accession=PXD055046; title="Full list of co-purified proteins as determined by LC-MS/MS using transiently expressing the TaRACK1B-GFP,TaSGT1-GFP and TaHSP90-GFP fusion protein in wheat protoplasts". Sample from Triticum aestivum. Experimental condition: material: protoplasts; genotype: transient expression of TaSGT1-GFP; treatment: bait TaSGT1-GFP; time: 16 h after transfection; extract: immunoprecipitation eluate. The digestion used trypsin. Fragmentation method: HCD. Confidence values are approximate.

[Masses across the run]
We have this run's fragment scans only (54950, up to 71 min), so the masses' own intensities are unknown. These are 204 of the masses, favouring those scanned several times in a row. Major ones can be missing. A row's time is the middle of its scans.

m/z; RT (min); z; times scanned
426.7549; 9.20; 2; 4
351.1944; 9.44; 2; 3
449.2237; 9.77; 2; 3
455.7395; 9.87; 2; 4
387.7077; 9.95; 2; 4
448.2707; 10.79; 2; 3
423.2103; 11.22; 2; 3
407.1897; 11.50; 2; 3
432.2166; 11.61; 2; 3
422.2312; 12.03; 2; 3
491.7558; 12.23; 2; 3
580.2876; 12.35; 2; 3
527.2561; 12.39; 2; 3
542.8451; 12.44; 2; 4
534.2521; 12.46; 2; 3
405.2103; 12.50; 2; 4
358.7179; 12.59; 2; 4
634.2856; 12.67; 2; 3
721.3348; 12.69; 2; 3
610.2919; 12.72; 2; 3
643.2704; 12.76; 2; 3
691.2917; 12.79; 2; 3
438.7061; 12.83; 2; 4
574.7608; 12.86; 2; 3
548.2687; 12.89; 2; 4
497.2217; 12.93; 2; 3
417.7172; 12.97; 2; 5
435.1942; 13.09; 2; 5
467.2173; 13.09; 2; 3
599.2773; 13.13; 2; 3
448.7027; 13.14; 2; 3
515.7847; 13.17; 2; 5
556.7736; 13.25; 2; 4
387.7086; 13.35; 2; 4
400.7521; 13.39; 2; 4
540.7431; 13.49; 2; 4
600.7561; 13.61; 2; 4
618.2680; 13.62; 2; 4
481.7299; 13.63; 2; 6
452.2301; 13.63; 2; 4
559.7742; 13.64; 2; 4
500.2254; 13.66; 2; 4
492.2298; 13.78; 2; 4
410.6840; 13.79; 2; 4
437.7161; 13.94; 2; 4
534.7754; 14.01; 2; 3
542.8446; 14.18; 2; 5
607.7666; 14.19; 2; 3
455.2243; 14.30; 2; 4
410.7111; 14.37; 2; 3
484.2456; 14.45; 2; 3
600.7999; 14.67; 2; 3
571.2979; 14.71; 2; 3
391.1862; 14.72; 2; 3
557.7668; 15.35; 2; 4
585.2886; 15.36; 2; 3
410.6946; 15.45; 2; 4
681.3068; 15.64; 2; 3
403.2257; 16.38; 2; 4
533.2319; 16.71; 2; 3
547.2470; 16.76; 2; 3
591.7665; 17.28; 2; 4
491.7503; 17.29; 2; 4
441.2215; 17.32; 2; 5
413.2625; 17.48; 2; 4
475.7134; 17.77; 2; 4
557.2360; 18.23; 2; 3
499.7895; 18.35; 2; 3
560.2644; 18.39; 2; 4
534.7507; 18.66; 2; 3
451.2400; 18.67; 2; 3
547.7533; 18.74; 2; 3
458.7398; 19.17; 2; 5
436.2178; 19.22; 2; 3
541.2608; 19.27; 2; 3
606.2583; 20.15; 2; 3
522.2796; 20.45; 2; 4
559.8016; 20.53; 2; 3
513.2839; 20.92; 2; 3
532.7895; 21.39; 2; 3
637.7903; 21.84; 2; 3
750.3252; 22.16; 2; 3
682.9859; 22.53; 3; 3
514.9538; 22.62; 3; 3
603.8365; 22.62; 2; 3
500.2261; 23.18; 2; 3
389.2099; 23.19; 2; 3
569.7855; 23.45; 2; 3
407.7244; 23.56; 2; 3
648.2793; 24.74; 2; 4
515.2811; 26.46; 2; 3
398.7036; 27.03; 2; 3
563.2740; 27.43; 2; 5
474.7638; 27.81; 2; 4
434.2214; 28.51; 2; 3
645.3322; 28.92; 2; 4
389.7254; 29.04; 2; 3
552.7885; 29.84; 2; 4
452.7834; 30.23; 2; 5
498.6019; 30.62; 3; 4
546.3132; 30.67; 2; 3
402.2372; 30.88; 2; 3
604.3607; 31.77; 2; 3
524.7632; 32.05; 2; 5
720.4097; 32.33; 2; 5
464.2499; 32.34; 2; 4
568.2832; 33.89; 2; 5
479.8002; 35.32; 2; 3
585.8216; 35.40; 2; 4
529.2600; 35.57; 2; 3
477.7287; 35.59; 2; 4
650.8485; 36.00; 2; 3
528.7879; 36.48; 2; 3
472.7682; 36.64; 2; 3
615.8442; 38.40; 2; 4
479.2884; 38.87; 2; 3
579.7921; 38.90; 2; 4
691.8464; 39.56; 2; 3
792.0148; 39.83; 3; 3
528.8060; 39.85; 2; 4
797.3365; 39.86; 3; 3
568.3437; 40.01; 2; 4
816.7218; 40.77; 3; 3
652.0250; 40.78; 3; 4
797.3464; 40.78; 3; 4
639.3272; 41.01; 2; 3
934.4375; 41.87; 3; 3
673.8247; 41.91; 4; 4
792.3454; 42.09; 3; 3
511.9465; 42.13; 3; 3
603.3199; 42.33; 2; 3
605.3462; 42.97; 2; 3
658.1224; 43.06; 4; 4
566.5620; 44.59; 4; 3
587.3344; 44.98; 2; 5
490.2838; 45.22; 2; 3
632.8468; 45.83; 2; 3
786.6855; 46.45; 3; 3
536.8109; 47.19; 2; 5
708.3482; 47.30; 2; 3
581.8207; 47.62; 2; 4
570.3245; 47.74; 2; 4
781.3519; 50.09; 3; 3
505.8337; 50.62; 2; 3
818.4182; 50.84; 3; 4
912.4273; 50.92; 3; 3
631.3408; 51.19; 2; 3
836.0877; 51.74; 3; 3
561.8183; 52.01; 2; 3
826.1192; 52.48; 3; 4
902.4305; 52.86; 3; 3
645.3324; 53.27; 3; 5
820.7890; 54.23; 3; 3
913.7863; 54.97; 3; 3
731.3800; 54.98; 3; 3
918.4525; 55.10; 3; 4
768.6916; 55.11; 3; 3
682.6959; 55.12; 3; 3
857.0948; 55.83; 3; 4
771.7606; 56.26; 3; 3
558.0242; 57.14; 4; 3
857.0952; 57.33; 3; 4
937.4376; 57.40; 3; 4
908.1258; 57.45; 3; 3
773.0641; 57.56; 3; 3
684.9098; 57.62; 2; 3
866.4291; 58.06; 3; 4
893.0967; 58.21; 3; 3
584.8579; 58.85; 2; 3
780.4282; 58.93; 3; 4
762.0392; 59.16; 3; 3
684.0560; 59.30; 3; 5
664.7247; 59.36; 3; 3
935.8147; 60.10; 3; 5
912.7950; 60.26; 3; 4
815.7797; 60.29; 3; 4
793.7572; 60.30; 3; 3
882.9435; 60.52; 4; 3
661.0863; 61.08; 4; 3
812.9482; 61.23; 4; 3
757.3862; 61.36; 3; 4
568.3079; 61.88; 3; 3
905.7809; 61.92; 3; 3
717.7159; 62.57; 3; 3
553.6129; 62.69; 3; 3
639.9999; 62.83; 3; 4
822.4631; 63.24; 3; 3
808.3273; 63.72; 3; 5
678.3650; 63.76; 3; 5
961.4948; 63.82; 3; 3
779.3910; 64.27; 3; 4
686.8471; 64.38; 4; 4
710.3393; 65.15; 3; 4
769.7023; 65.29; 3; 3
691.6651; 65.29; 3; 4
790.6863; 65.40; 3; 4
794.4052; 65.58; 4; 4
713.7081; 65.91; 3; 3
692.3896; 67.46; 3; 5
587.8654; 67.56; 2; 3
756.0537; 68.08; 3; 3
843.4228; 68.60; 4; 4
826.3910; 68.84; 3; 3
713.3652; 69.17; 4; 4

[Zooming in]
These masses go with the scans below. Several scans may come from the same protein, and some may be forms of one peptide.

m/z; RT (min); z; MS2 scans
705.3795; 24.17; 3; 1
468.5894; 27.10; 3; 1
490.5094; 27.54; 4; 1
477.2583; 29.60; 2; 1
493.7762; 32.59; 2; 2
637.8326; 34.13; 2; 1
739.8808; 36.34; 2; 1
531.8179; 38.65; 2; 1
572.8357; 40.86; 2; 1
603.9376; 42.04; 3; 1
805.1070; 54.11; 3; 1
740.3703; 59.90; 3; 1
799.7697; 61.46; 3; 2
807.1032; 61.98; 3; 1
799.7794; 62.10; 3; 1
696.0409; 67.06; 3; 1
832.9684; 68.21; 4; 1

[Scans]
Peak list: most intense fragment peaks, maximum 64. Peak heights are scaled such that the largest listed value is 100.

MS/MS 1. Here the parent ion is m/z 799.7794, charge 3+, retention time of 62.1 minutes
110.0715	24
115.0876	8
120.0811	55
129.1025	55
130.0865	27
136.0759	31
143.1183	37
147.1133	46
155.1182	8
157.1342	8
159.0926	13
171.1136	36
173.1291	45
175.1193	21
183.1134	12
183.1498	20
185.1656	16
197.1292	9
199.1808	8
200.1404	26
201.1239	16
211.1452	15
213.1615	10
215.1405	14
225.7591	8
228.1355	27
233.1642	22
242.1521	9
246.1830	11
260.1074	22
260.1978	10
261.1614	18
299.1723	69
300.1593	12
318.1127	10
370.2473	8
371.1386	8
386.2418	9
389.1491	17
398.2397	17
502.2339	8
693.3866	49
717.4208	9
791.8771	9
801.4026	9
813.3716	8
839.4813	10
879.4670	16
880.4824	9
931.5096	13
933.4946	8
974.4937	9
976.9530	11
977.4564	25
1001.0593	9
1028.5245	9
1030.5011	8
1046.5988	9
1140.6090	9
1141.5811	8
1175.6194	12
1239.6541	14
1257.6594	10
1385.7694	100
Call: AVQVLEGMAIPIELTDRDSLVK (0.90)
Source protein: T-complex protein 1 subunit delta (CFC21_099360, A0A9R1N1U5)
Peaks accounted for:
147.1133: y1
246.1830: y2
717.4208: y6
933.4946: y8
1046.5988: y9
1175.6194: y10
1385.7694: y12
693.3866: y12(2+)
879.4670: y16(2+)
171.1136: b2
299.1723: b3
398.2397: b4
129.1025: y1-H2O
130.0865: y1-NH3
215.1405: y4-NH3(2+)
143.1183: a2
370.2473: a4
260.1074: internal-GMA
318.1127: internal-EGM
389.1491: internal-EGMA

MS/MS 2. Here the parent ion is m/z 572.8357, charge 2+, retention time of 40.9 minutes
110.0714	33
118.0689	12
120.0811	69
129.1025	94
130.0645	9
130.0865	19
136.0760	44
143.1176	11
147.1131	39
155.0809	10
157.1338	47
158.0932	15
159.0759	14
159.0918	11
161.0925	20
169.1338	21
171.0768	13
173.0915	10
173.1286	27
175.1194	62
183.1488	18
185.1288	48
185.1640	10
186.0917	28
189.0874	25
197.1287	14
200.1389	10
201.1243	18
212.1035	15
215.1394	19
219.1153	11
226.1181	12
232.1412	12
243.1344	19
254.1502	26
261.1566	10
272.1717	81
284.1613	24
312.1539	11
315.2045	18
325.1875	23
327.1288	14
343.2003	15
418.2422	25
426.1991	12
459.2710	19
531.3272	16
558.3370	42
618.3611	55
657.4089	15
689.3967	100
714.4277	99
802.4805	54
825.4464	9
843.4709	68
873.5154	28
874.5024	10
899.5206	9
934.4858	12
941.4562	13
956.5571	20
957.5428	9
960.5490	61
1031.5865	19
Call: LASALASLGVSR (0.60); or LASALSALGVSR (0.40)
The fragments do not clearly separate these candidates.
Source protein: 4-coumarate--CoA ligase (LOC123055184, A0A1D5UN35), if the peptide is right
Fragments explained for the leading candidate:
175.1194: y1
418.2422: y4
531.3272: y5
618.3611: y6
689.3967: y7
802.4805: y8
873.5154: y9
960.5490: y10
1031.5865: y11
185.1288: b2
343.2003: b4
158.0932: y1-NH3
254.1502: b3-H2O
325.1875: b4-H2O
157.1338: a2
315.2045: a4

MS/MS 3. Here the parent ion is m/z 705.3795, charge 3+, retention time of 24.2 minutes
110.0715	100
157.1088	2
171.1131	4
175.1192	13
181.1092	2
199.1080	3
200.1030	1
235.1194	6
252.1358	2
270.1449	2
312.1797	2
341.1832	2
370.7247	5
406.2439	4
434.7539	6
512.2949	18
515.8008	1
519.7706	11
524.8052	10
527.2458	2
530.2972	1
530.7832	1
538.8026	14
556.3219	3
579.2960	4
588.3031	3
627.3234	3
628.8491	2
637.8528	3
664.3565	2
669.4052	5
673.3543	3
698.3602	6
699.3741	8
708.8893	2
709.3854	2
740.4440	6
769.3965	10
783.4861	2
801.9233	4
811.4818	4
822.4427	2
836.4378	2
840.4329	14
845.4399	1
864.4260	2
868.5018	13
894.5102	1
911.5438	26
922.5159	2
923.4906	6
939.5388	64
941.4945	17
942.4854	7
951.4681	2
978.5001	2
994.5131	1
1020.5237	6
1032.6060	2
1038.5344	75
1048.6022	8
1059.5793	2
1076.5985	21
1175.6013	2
Call: RAQSLLAAGAHPTAAADSLHR (0.80); or RAQSILAAGAHPTAAADSLHR (0.20)
The I/L forms fit the peaks equally well.
Source protein: T-complex protein 1 subunit delta (CFC21_099360, A0A9R1N1U5)
Fragments explained for the leading candidate:
175.1192: y1
312.1797: y2
512.2949: y4
627.3234: y5
698.3602: y6
769.3965: y7
840.4329: y8
1038.5344: y10
519.7706: y10(2+)
1175.6013: y11
588.3031: y11(2+)
556.3219: b5
669.4052: b6
740.4440: b7
370.7247: b7(2+)
811.4818: b8
406.2439: b8(2+)
868.5018: b9
434.7539: b9(2+)
939.5388: b10
1076.5985: b11
538.8026: b11(2+)
637.8528: b13(2+)
708.8893: b15(2+)
801.9233: b17(2+)
845.4399: b18(2+)
157.1088: y1-H2O
1020.5237: y10-H2O
579.2960: y11-H2O(2+)
922.5159: b10-NH3
1059.5793: b11-NH3
628.8491: b13-H2O(2+)
783.4861: a8
911.5438: a10
1048.6022: a11
699.3741: precursor-H2O(3+)
171.1131: internal-PT-CO
199.1080: internal-PT
200.1030: internal-AQ
235.1194: internal-HP
252.1358: internal-PTA-H2O
270.1449: internal-PTA
341.1832: internal-PTAA
527.2458: internal-PTAAAD
110.0715: imm H
709.3854: b15(2+)+i

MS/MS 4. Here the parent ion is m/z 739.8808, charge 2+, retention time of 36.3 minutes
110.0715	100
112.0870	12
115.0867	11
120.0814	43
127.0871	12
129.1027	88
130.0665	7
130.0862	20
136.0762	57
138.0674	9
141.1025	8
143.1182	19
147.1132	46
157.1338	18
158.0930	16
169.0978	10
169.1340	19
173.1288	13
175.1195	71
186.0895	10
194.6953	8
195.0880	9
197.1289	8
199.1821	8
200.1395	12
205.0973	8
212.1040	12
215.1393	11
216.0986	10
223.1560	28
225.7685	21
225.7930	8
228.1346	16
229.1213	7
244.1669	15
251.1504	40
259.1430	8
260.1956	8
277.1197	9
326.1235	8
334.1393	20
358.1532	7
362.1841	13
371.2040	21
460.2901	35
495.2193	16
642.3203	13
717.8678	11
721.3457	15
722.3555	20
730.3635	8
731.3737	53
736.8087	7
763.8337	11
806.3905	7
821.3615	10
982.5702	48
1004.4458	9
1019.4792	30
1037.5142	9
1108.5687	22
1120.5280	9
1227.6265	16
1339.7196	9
Call: RVDAAEVYDTIAR (0.80)
Source protein: 4-coumarate--CoA ligase (LOC123055184, A0A1D5UN35), if the peptide is right
Peaks accounted for:
175.1195: y1
460.2901: y4
1037.5142: y9
1108.5687: y10
371.2040: b3
642.3203: b6
1019.4792: b9
1120.5280: b10
158.0930: y1-NH3
721.3457: y6-NH3
731.3737: precursor-NH3(2+)
112.0870: imm R-NH3
136.0762: imm Y

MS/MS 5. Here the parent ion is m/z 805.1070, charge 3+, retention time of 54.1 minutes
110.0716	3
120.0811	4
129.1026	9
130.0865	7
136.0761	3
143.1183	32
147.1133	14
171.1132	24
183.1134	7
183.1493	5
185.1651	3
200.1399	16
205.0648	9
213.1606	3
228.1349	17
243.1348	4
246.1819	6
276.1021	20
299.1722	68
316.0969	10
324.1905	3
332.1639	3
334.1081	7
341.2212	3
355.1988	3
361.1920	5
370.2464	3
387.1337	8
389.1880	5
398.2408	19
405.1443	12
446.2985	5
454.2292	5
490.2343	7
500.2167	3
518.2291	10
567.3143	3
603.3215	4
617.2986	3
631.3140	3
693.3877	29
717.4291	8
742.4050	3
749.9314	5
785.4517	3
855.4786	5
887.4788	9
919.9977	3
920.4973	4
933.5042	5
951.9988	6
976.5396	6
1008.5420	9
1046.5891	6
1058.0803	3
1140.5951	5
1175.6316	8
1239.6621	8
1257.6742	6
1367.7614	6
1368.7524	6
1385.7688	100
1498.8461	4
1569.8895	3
Relative to scan 1, this peptide measures about 15.98 Da heavier. Recurring here: that scan's y1, y2, y6, y8, y9, y10, y12 and y12(2+). Moved by the same mass, divided by the ion's charge: that scan's y16(2+) to 887.4788.
Call: AVQVLEGM[Oxidation]AIPIELTDRDSLVK (0.99)
Source protein: T-complex protein 1 subunit delta (CFC21_099360, A0A9R1N1U5)
Peaks accounted for:
147.1133: y1
246.1819: y2
446.2985: y4
717.4291: y6
933.5042: y8
1046.5891: y9
1175.6316: y10
1385.7688: y12
693.3877: y12(2+)
1498.8461: y13
749.9314: y13(2+)
1569.8895: y14
785.4517: y14(2+)
887.4788: y16(2+)
951.9988: y17(2+)
1008.5420: y18(2+)
1058.0803: y19(2+)
171.1132: b2
299.1722: b3
398.2408: b4
129.1026: y1-H2O
130.0865: y1-NH3
1367.7614: y12-H2O
1368.7524: y12-NH3
855.4786: y16-CH4SO(2+)
919.9977: y17-CH4SO(2+)
976.5396: y18-CH4SO(2+)
143.1183: a2
370.2464: a4
185.1651: internal-VL-CO
200.1399: internal-VQ-CO
205.0648: internal-GM[Oxidation]
213.1606: internal-VL
228.1349: internal-VQ
243.1348: internal-LE
276.1021: internal-GM[Oxidation]A
316.0969: internal-EGM[Oxidation]-H2O
332.1639: internal-M[Oxidation]AI
334.1081: internal-EGM[Oxidation]
341.2212: internal-QVL
389.1880: internal-GM[Oxidation]AI
405.1443: internal-EGM[Oxidation]A
920.4973: y17-CH4SO(2+)+i

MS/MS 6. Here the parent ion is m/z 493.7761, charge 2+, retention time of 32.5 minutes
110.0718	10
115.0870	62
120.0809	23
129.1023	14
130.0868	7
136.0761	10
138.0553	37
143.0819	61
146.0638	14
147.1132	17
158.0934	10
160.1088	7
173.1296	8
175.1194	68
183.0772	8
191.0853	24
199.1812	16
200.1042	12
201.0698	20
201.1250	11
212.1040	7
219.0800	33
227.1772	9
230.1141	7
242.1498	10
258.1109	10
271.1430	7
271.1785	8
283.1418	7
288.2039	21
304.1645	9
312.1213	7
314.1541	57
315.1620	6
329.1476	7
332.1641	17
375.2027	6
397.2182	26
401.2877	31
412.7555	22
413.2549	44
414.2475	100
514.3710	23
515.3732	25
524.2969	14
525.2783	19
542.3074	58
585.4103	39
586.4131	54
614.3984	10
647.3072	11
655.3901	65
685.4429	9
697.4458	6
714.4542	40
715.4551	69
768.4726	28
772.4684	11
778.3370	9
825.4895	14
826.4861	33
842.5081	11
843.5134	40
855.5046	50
Call: MSLLQPAAR (0.99)
Source protein: T-complex protein 1 subunit delta (CFC21_099360, A0A9R1N1U5)
Peaks accounted for:
175.1194: y1
414.2475: y4
542.3074: y5
655.3901: y6
768.4726: y7
855.5046: y8
219.0800: b2
332.1641: b3
158.0934: y1-NH3
397.2182: y4-NH3
525.2783: y5-NH3
201.0698: b2-H2O
314.1541: b3-H2O
191.0853: a2
Probable co-eluting peptide: AAQEALLLR/2 at m/z 492.80, with b2 143.0819, b3 271.1430, y2 288.2039, y3 401.2877, y4 514.3710, y5 585.4103, y6 714.4542, y7 842.5081

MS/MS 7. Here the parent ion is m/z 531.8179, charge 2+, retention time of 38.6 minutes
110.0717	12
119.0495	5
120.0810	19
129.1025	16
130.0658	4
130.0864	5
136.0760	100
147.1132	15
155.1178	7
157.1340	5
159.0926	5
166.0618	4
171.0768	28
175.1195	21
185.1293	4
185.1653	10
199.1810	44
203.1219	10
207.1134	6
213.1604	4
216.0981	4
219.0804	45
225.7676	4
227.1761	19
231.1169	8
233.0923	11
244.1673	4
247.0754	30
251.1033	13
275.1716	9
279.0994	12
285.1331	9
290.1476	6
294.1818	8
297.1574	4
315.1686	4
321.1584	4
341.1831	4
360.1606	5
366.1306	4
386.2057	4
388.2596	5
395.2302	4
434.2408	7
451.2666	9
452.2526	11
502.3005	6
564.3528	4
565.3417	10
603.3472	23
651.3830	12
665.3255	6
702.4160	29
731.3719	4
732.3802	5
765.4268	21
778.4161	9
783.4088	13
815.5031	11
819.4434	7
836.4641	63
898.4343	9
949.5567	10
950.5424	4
Call: LLANSIIYR (0.99)
Source protein: Shikimate kinase (CFC21_039883, A0A9R1JSC8)
Peaks accounted for:
175.1195: y1
451.2666: y3
564.3528: y4
651.3830: y5
765.4268: y6
836.4641: y7
949.5567: y8
227.1761: b2
321.1584: y2-NH3
434.2408: y3-NH3
819.4434: y7-NH3
395.2302: b4-NH3
199.1810: a2
297.1574: internal-NSI-H2O
315.1686: internal-NSI
386.2057: internal-LANS
136.0760: imm Y
Probable co-eluting peptide: YDSMLGTFK/2 at m/z 531.25, with y1 147.1132, b2 279.0994, y2 294.1818, b3 366.1306, y4 452.2526, y7 783.4088, y8 898.4343

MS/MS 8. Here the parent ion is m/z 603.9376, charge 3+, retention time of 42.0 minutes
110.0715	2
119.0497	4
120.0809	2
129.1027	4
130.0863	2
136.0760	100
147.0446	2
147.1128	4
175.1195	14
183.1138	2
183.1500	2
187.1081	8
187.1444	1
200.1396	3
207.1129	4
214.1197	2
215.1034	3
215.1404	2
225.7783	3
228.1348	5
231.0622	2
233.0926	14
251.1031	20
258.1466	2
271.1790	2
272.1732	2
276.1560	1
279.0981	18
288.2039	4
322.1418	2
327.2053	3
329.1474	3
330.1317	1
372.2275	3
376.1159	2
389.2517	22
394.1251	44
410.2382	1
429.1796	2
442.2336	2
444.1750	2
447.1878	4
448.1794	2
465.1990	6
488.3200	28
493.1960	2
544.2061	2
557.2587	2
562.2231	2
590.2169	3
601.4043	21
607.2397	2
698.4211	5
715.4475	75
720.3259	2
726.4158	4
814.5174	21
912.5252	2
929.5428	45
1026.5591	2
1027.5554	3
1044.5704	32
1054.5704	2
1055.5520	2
Call: no confident match
Part of the spectrum fits: YDDVNLVTIR/2 at m/z 604.32, with y1 175.1195, b2 279.0981, y2 288.2039, y3 389.2517, b3 394.1251, y4 488.3200, b4 493.1960, y5 601.4043, b5 607.2397, y6 715.4475, y7 814.5174, y8 929.5428, y9 1044.5704

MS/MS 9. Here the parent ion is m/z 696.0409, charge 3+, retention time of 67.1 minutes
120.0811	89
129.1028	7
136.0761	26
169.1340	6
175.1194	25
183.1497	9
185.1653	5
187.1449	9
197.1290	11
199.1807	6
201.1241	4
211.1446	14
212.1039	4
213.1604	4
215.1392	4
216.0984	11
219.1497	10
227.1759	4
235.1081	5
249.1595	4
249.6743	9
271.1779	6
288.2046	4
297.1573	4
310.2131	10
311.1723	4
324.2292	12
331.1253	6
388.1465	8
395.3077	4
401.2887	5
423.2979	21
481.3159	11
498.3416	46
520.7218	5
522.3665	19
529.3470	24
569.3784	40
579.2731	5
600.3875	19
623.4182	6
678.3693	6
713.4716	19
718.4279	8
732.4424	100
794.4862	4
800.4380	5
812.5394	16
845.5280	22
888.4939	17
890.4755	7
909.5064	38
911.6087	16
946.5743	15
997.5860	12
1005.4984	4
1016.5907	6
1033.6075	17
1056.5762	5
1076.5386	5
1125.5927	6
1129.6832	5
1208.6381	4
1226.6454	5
Call: SQDAAAGDGTTTVVVIAGALLR (0.90)
Source protein: T-complex protein 1 subunit delta (CFC21_099360, A0A9R1N1U5)
Peaks accounted for:
175.1194: y1
288.2046: y2
401.2887: y3
529.3470: y5
600.3875: y6
713.4716: y7
812.5394: y8
911.6087: y9
216.0984: b2
331.1253: b3
271.1779: y2-NH3

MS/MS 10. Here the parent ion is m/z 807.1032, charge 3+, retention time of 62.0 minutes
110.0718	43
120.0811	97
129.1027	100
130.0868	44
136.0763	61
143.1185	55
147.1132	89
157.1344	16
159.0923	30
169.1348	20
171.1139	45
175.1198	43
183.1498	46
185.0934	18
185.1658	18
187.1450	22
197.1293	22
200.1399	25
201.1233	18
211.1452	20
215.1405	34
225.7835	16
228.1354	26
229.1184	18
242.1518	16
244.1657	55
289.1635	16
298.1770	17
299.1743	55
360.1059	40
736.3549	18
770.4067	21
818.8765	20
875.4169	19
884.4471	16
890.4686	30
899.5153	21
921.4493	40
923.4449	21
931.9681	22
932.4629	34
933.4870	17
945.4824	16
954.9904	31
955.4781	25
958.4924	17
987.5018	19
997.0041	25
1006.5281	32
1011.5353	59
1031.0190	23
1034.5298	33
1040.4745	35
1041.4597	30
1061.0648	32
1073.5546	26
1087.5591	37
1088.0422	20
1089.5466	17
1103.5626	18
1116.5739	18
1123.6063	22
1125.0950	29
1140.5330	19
Relative to scan 1, this peptide measures about 21.97 Da heavier. Recurring here: scan 1's b2, b3 and y1.
Call: AVQVLEGMAIPIELTDRDSLVK, carrying a sodium ion in place of a proton (+21.982 Da) at an undetermined site (0.90)
Source protein: T-complex protein 1 subunit delta (CFC21_099360, A0A9R1N1U5)
Peaks accounted for:
147.1132: y1
954.9904: y17(2+)
1011.5353: y18(2+)
1061.0648: y19(2+)
1125.0950: y20(2+)
171.1139: b2
299.1743: b3
921.4493: b9
1034.5298: b10
987.5018: b18(2+)
1031.0190: b19(2+)
1087.5591: b20(2+)
129.1027: y1-H2O
130.0868: y1-NH3
215.1405: y4-NH3(2+)
1116.5739: y20-NH3(2+)
143.1185: a2

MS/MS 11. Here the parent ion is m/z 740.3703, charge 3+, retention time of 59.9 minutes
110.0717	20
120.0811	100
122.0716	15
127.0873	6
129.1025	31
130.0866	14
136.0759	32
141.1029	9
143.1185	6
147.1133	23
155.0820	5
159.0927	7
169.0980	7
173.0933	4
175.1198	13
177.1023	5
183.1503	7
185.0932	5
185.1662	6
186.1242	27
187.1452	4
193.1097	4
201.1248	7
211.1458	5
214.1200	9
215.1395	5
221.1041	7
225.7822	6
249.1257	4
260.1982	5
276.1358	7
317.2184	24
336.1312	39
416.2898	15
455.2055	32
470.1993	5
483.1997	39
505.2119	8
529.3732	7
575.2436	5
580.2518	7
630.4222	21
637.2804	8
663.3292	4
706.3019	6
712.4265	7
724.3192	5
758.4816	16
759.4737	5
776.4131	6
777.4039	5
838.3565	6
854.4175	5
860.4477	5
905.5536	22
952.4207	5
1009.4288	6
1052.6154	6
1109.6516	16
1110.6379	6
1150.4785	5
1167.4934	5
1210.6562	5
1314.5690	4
Call: not identified

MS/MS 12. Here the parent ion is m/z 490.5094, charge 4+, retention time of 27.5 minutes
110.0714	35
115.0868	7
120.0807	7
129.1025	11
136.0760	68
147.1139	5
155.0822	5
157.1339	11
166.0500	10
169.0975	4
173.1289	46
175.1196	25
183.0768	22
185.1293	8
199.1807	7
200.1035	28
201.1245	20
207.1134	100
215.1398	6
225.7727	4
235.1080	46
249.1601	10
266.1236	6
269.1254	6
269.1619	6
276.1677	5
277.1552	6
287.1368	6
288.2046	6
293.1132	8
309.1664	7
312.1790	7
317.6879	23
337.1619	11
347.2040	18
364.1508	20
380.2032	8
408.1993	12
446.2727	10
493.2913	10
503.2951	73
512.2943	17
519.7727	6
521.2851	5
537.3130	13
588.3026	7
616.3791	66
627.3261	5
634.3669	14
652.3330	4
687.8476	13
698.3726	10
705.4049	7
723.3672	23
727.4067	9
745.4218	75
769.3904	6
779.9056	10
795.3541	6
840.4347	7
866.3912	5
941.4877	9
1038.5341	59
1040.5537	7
Call: AQSLLAAGAHPTAAADSLHR isolated at M+1 (0.98)
Source protein: T-complex protein 1 subunit delta (CFC21_099360, A0A9R1N1U5)
Peaks accounted for:
175.1196: y1
312.1790: y2
512.2943: y4
627.3261: y5
769.3904: y7
840.4347: y8
941.4877: y9
1038.5341: y10
519.7727: y10(2+)
588.3026: y11(2+)
652.3330: y13(2+)
687.8476: y14(2+)
723.3672: y15(2+)
779.9056: y16(2+)
200.1035: b2
287.1368: b3
183.0768: b2-NH3
269.1254: b3-H2O
266.1236: internal-GAH
337.1619: internal-AGAH
110.0714: imm H

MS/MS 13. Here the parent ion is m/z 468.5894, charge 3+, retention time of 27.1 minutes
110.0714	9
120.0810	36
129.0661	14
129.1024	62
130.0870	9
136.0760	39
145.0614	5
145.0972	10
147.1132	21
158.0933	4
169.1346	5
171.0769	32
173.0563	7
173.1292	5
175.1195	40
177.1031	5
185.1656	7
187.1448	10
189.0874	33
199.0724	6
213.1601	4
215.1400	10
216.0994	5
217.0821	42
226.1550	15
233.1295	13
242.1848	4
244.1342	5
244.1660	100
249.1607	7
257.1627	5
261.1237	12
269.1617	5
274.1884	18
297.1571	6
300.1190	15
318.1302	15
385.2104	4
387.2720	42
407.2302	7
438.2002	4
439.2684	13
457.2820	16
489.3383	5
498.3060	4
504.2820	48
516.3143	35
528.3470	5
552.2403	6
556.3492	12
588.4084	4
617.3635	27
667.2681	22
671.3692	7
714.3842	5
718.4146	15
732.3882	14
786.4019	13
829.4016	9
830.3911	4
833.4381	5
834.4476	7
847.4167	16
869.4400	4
Call: KLGGTVDDTELVR isolated at M+1 (0.99)
Source protein: T-complex protein 1 subunit delta (CFC21_099360, A0A9R1N1U5)
Peaks accounted for:
175.1195: y1
274.1884: y2
387.2720: y3
516.3143: y4
617.3635: y5
732.3882: y6
847.4167: y7
242.1848: b2
457.2820: b5
556.3492: b6
671.3692: b7
786.4019: b8
158.0933: y1-NH3
257.1627: y2-NH3
498.3060: y4-H2O
714.3842: y6-H2O
829.4016: y7-H2O
830.3911: y7-NH3
439.2684: b5-H2O
869.4400: b9-H2O
216.0994: internal-GGT

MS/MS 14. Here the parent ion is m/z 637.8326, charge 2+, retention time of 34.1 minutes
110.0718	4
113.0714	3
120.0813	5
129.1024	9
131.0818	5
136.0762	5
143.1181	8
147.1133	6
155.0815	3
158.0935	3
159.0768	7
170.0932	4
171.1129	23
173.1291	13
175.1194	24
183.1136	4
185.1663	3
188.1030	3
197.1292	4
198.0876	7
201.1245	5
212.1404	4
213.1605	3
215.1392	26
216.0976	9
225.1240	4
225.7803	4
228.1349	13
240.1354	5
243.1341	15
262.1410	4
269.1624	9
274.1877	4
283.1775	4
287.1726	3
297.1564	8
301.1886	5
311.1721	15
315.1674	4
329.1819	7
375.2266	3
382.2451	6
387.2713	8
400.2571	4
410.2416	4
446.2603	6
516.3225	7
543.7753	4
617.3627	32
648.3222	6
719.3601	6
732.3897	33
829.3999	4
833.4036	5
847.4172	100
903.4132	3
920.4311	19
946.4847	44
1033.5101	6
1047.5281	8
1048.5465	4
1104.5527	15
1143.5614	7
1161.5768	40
Call: LGGTVDDTELVR (0.99)
Source protein: T-complex protein 1 subunit delta (CFC21_099360, A0A9R1N1U5)
Peaks accounted for:
175.1194: y1
274.1877: y2
387.2713: y3
617.3627: y5
732.3897: y6
847.4172: y7
946.4847: y8
1047.5281: y9
1104.5527: y10
1161.5768: y11
171.1129: b2
228.1349: b3
329.1819: b4
158.0935: y1-NH3
829.3999: y7-H2O
543.7753: y10-H2O(2+)
1143.5614: y11-H2O
311.1721: b4-H2O
410.2416: b5-H2O
143.1181: a2
301.1886: a4
131.0818: internal-GT-CO
159.0768: internal-GT
173.1291: internal-TV-CO
183.1136: internal-TV-H2O
185.1663: internal-LV-CO
198.0876: internal-GGT-H2O
201.1245: internal-TV
213.1605: internal-LV
215.1392: internal-EL-CO
216.0976: internal-GGT
225.1240: internal-EL-H2O
243.1341: internal-EL
315.1674: internal-GGTV

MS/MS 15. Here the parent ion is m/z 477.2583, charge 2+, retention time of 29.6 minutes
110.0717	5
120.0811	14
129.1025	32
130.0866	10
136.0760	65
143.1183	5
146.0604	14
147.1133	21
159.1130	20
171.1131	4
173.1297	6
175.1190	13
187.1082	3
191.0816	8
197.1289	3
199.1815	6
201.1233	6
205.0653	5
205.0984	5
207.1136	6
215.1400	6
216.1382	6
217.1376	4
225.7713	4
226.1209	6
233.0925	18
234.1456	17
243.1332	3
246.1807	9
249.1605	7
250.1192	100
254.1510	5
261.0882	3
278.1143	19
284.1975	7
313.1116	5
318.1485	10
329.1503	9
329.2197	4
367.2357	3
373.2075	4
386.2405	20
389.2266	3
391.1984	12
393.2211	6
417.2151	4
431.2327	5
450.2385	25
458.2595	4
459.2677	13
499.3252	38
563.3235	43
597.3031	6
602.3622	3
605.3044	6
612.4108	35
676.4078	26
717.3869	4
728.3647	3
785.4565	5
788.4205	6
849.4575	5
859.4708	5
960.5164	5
Call: NYILGM[Oxidation]VK (0.99)
Source protein: T-complex protein 1 subunit delta (CFC21_099360, A0A9R1N1U5)
Peaks accounted for:
147.1133: y1
246.1807: y2
393.2211: y3
450.2385: y4
563.3235: y5
676.4078: y6
278.1143: b2
391.1984: b3
129.1025: y1-H2O
130.0866: y1-NH3
329.2197: y3-CH4SO
386.2405: y4-CH4SO
499.3252: y5-CH4SO
612.4108: y6-CH4SO
261.0882: b2-NH3
250.1192: a2
143.1183: internal-LG-CO
171.1131: internal-LG
205.0653: internal-GM[Oxidation]
284.1975: internal-ILG
318.1485: internal-LGM[Oxidation]
417.2151: internal-LGM[Oxidation]V
431.2327: internal-ILGM[Oxidation]
136.0760: imm Y
Probable co-eluting peptide: SVGDLTAADLEGKR/3 at m/z 477.92, with y1 175.1190, b2 187.1082, y5 602.3622, y6 717.3869, y8 859.4708, y9 960.5164

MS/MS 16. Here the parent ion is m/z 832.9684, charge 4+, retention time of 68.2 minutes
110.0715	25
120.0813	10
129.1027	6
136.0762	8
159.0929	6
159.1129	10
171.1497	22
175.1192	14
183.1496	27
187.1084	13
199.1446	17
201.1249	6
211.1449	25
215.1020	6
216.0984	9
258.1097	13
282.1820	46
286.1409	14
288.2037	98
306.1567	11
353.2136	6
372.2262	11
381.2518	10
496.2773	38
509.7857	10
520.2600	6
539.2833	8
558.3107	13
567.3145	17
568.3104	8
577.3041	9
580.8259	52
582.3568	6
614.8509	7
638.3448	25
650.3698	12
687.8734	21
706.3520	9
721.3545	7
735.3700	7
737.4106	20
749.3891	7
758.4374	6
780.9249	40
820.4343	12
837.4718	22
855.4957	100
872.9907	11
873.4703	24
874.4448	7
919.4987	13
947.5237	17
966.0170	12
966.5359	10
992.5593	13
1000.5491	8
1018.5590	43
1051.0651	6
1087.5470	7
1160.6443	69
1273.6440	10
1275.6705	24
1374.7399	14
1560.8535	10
Call: VVSQYSGLLAPLAVDAALSVVDPAHPELLDLR (0.90)
Source protein: T-complex protein 1 subunit delta (CFC21_099360, A0A9R1N1U5)
Peaks accounted for:
175.1192: y1
288.2037: y2
758.4374: y6
855.4957: y7
992.5593: y8
1160.6443: y10
580.8259: y10(2+)
1275.6705: y11
638.3448: y11(2+)
1374.7399: y12
687.8734: y12(2+)
737.4106: y13(2+)
1560.8535: y14
780.9249: y14(2+)
837.4718: y15(2+)
872.9907: y16(2+)
966.0170: y18(2+)
1051.0651: y20(2+)
199.1446: b2
577.3041: b5
721.3545: b7
947.5237: b9
1018.5590: b10
1000.5491: b10-H2O
171.1497: a2
159.1129: internal-VS-CO
183.1496: internal-PL-CO
187.1084: internal-VS
201.1249: internal-LS
211.1449: internal-PL
215.1020: internal-VD
216.0984: internal-SQ
258.1097: internal-DAA
282.1820: internal-LAP
286.1409: internal-AVD
306.1567: internal-PAH
381.2518: internal-PLAV
496.2773: internal-PLAVD
567.3145: internal-PLAVDA
110.0715: imm H
136.0762: imm Y

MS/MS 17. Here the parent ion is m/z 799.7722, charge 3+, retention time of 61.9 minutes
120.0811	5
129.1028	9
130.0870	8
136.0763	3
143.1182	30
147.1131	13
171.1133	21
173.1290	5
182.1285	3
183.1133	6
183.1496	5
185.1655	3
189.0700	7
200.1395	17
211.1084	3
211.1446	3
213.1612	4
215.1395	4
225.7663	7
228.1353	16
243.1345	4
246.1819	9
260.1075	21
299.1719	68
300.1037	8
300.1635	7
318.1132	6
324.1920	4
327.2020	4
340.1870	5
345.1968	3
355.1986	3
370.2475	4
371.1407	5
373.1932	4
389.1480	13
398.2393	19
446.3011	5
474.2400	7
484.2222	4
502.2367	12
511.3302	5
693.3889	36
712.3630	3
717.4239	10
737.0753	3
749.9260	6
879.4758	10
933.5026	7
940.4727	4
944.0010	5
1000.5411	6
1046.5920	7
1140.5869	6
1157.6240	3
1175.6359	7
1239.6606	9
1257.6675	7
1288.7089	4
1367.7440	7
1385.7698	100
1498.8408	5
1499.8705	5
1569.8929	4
Same precursor as scan 1 and at about the same time. The peaks in common include scan 1's y2, y6, y8, y9, y10, y12, y12(2+) and y16(2+).
Call: AVQVLEGMAIPIELTDRDSLVK (0.99)
Source protein: T-complex protein 1 subunit delta (CFC21_099360, A0A9R1N1U5)
Peaks accounted for:
147.1131: y1
246.1819: y2
446.3011: y4
717.4239: y6
933.5026: y8
1046.5920: y9
1175.6359: y10
1288.7089: y11
1385.7698: y12
693.3889: y12(2+)
1498.8408: y13
749.9260: y13(2+)
1569.8929: y14
879.4758: y16(2+)
944.0010: y17(2+)
1000.5411: y18(2+)
171.1133: b2
299.1719: b3
398.2393: b4
511.3302: b5
129.1028: y1-H2O
130.0870: y1-NH3
215.1395: y4-NH3(2+)
1157.6240: y10-H2O
1367.7440: y12-H2O
143.1182: a2
370.2475: a4
183.1496: internal-IP-CO
185.1655: internal-VL-CO
189.0700: internal-GM
200.1395: internal-VQ-CO
211.1446: internal-IP
213.1612: internal-VL
228.1353: internal-VQ
243.1345: internal-LE
260.1075: internal-GMA
300.1037: internal-EGM-H2O
318.1132: internal-EGM
327.2020: internal-VQV
340.1870: internal-PIE
373.1932: internal-GMAI
389.1480: internal-EGMA

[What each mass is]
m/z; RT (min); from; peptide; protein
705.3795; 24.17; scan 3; RAQSLLAAGAHPTAAADSLHR (I or L uncertain); T-complex protein 1 subunit delta (A0A9R1N1U5)
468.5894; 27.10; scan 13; KLGGTVDDTELVR isolated at M+1; T-complex protein 1 subunit delta (A0A9R1N1U5)
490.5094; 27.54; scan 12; AQSLLAAGAHPTAAADSLHR isolated at M+1; T-complex protein 1 subunit delta (A0A9R1N1U5)
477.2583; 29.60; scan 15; NYILGM[Oxidation]VK; T-complex protein 1 subunit delta (A0A9R1N1U5)
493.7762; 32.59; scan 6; MSLLQPAAR; T-complex protein 1 subunit delta (A0A9R1N1U5)
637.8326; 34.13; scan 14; LGGTVDDTELVR; T-complex protein 1 subunit delta (A0A9R1N1U5)
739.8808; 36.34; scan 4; RVDAAEVYDTIAR (uncertain); 4-coumarate--CoA ligase (A0A1D5UN35), if the peptide is right
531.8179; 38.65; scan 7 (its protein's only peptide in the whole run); LLANSIIYR; Shikimate kinase (A0A9R1JSC8) (rests on one peptide)
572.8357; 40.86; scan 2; LASALASLGVSR (uncertain); 4-coumarate--CoA ligase (A0A1D5UN35), if the peptide is right
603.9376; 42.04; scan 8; not assigned; -
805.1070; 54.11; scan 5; AVQVLEGM[Oxidation]AIPIELTDRDSLVK; T-complex protein 1 subunit delta (A0A9R1N1U5)
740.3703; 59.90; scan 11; not assigned; -
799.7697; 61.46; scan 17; AVQVLEGMAIPIELTDRDSLVK; T-complex protein 1 subunit delta (A0A9R1N1U5)
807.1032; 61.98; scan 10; AVQVLEGMAIPIELTDRDSLVK and a sodium ion in place of a proton (+21.982 Da), position not fixed by the fragments; T-complex protein 1 subunit delta (A0A9R1N1U5)
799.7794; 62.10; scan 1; AVQVLEGMAIPIELTDRDSLVK; T-complex protein 1 subunit delta (A0A9R1N1U5)
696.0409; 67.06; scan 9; SQDAAAGDGTTTVVVIAGALLR; T-complex protein 1 subunit delta (A0A9R1N1U5)
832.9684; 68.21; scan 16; VVSQYSGLLAPLAVDAALSVVDPAHPELLDLR; T-complex protein 1 subunit delta (A0A9R1N1U5)

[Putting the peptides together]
- Scans 1, 3, 5, 6, 9, 10, 12, 13, 14, 15, 16 and 17: 9 peptides of T-complex protein 1 subunit delta (CFC21_099360, A0A9R1N1U5). These scans cover residues 75-83, 91-133, 138-159, 169-200, 207-219 and 277-284 of its 534 residues.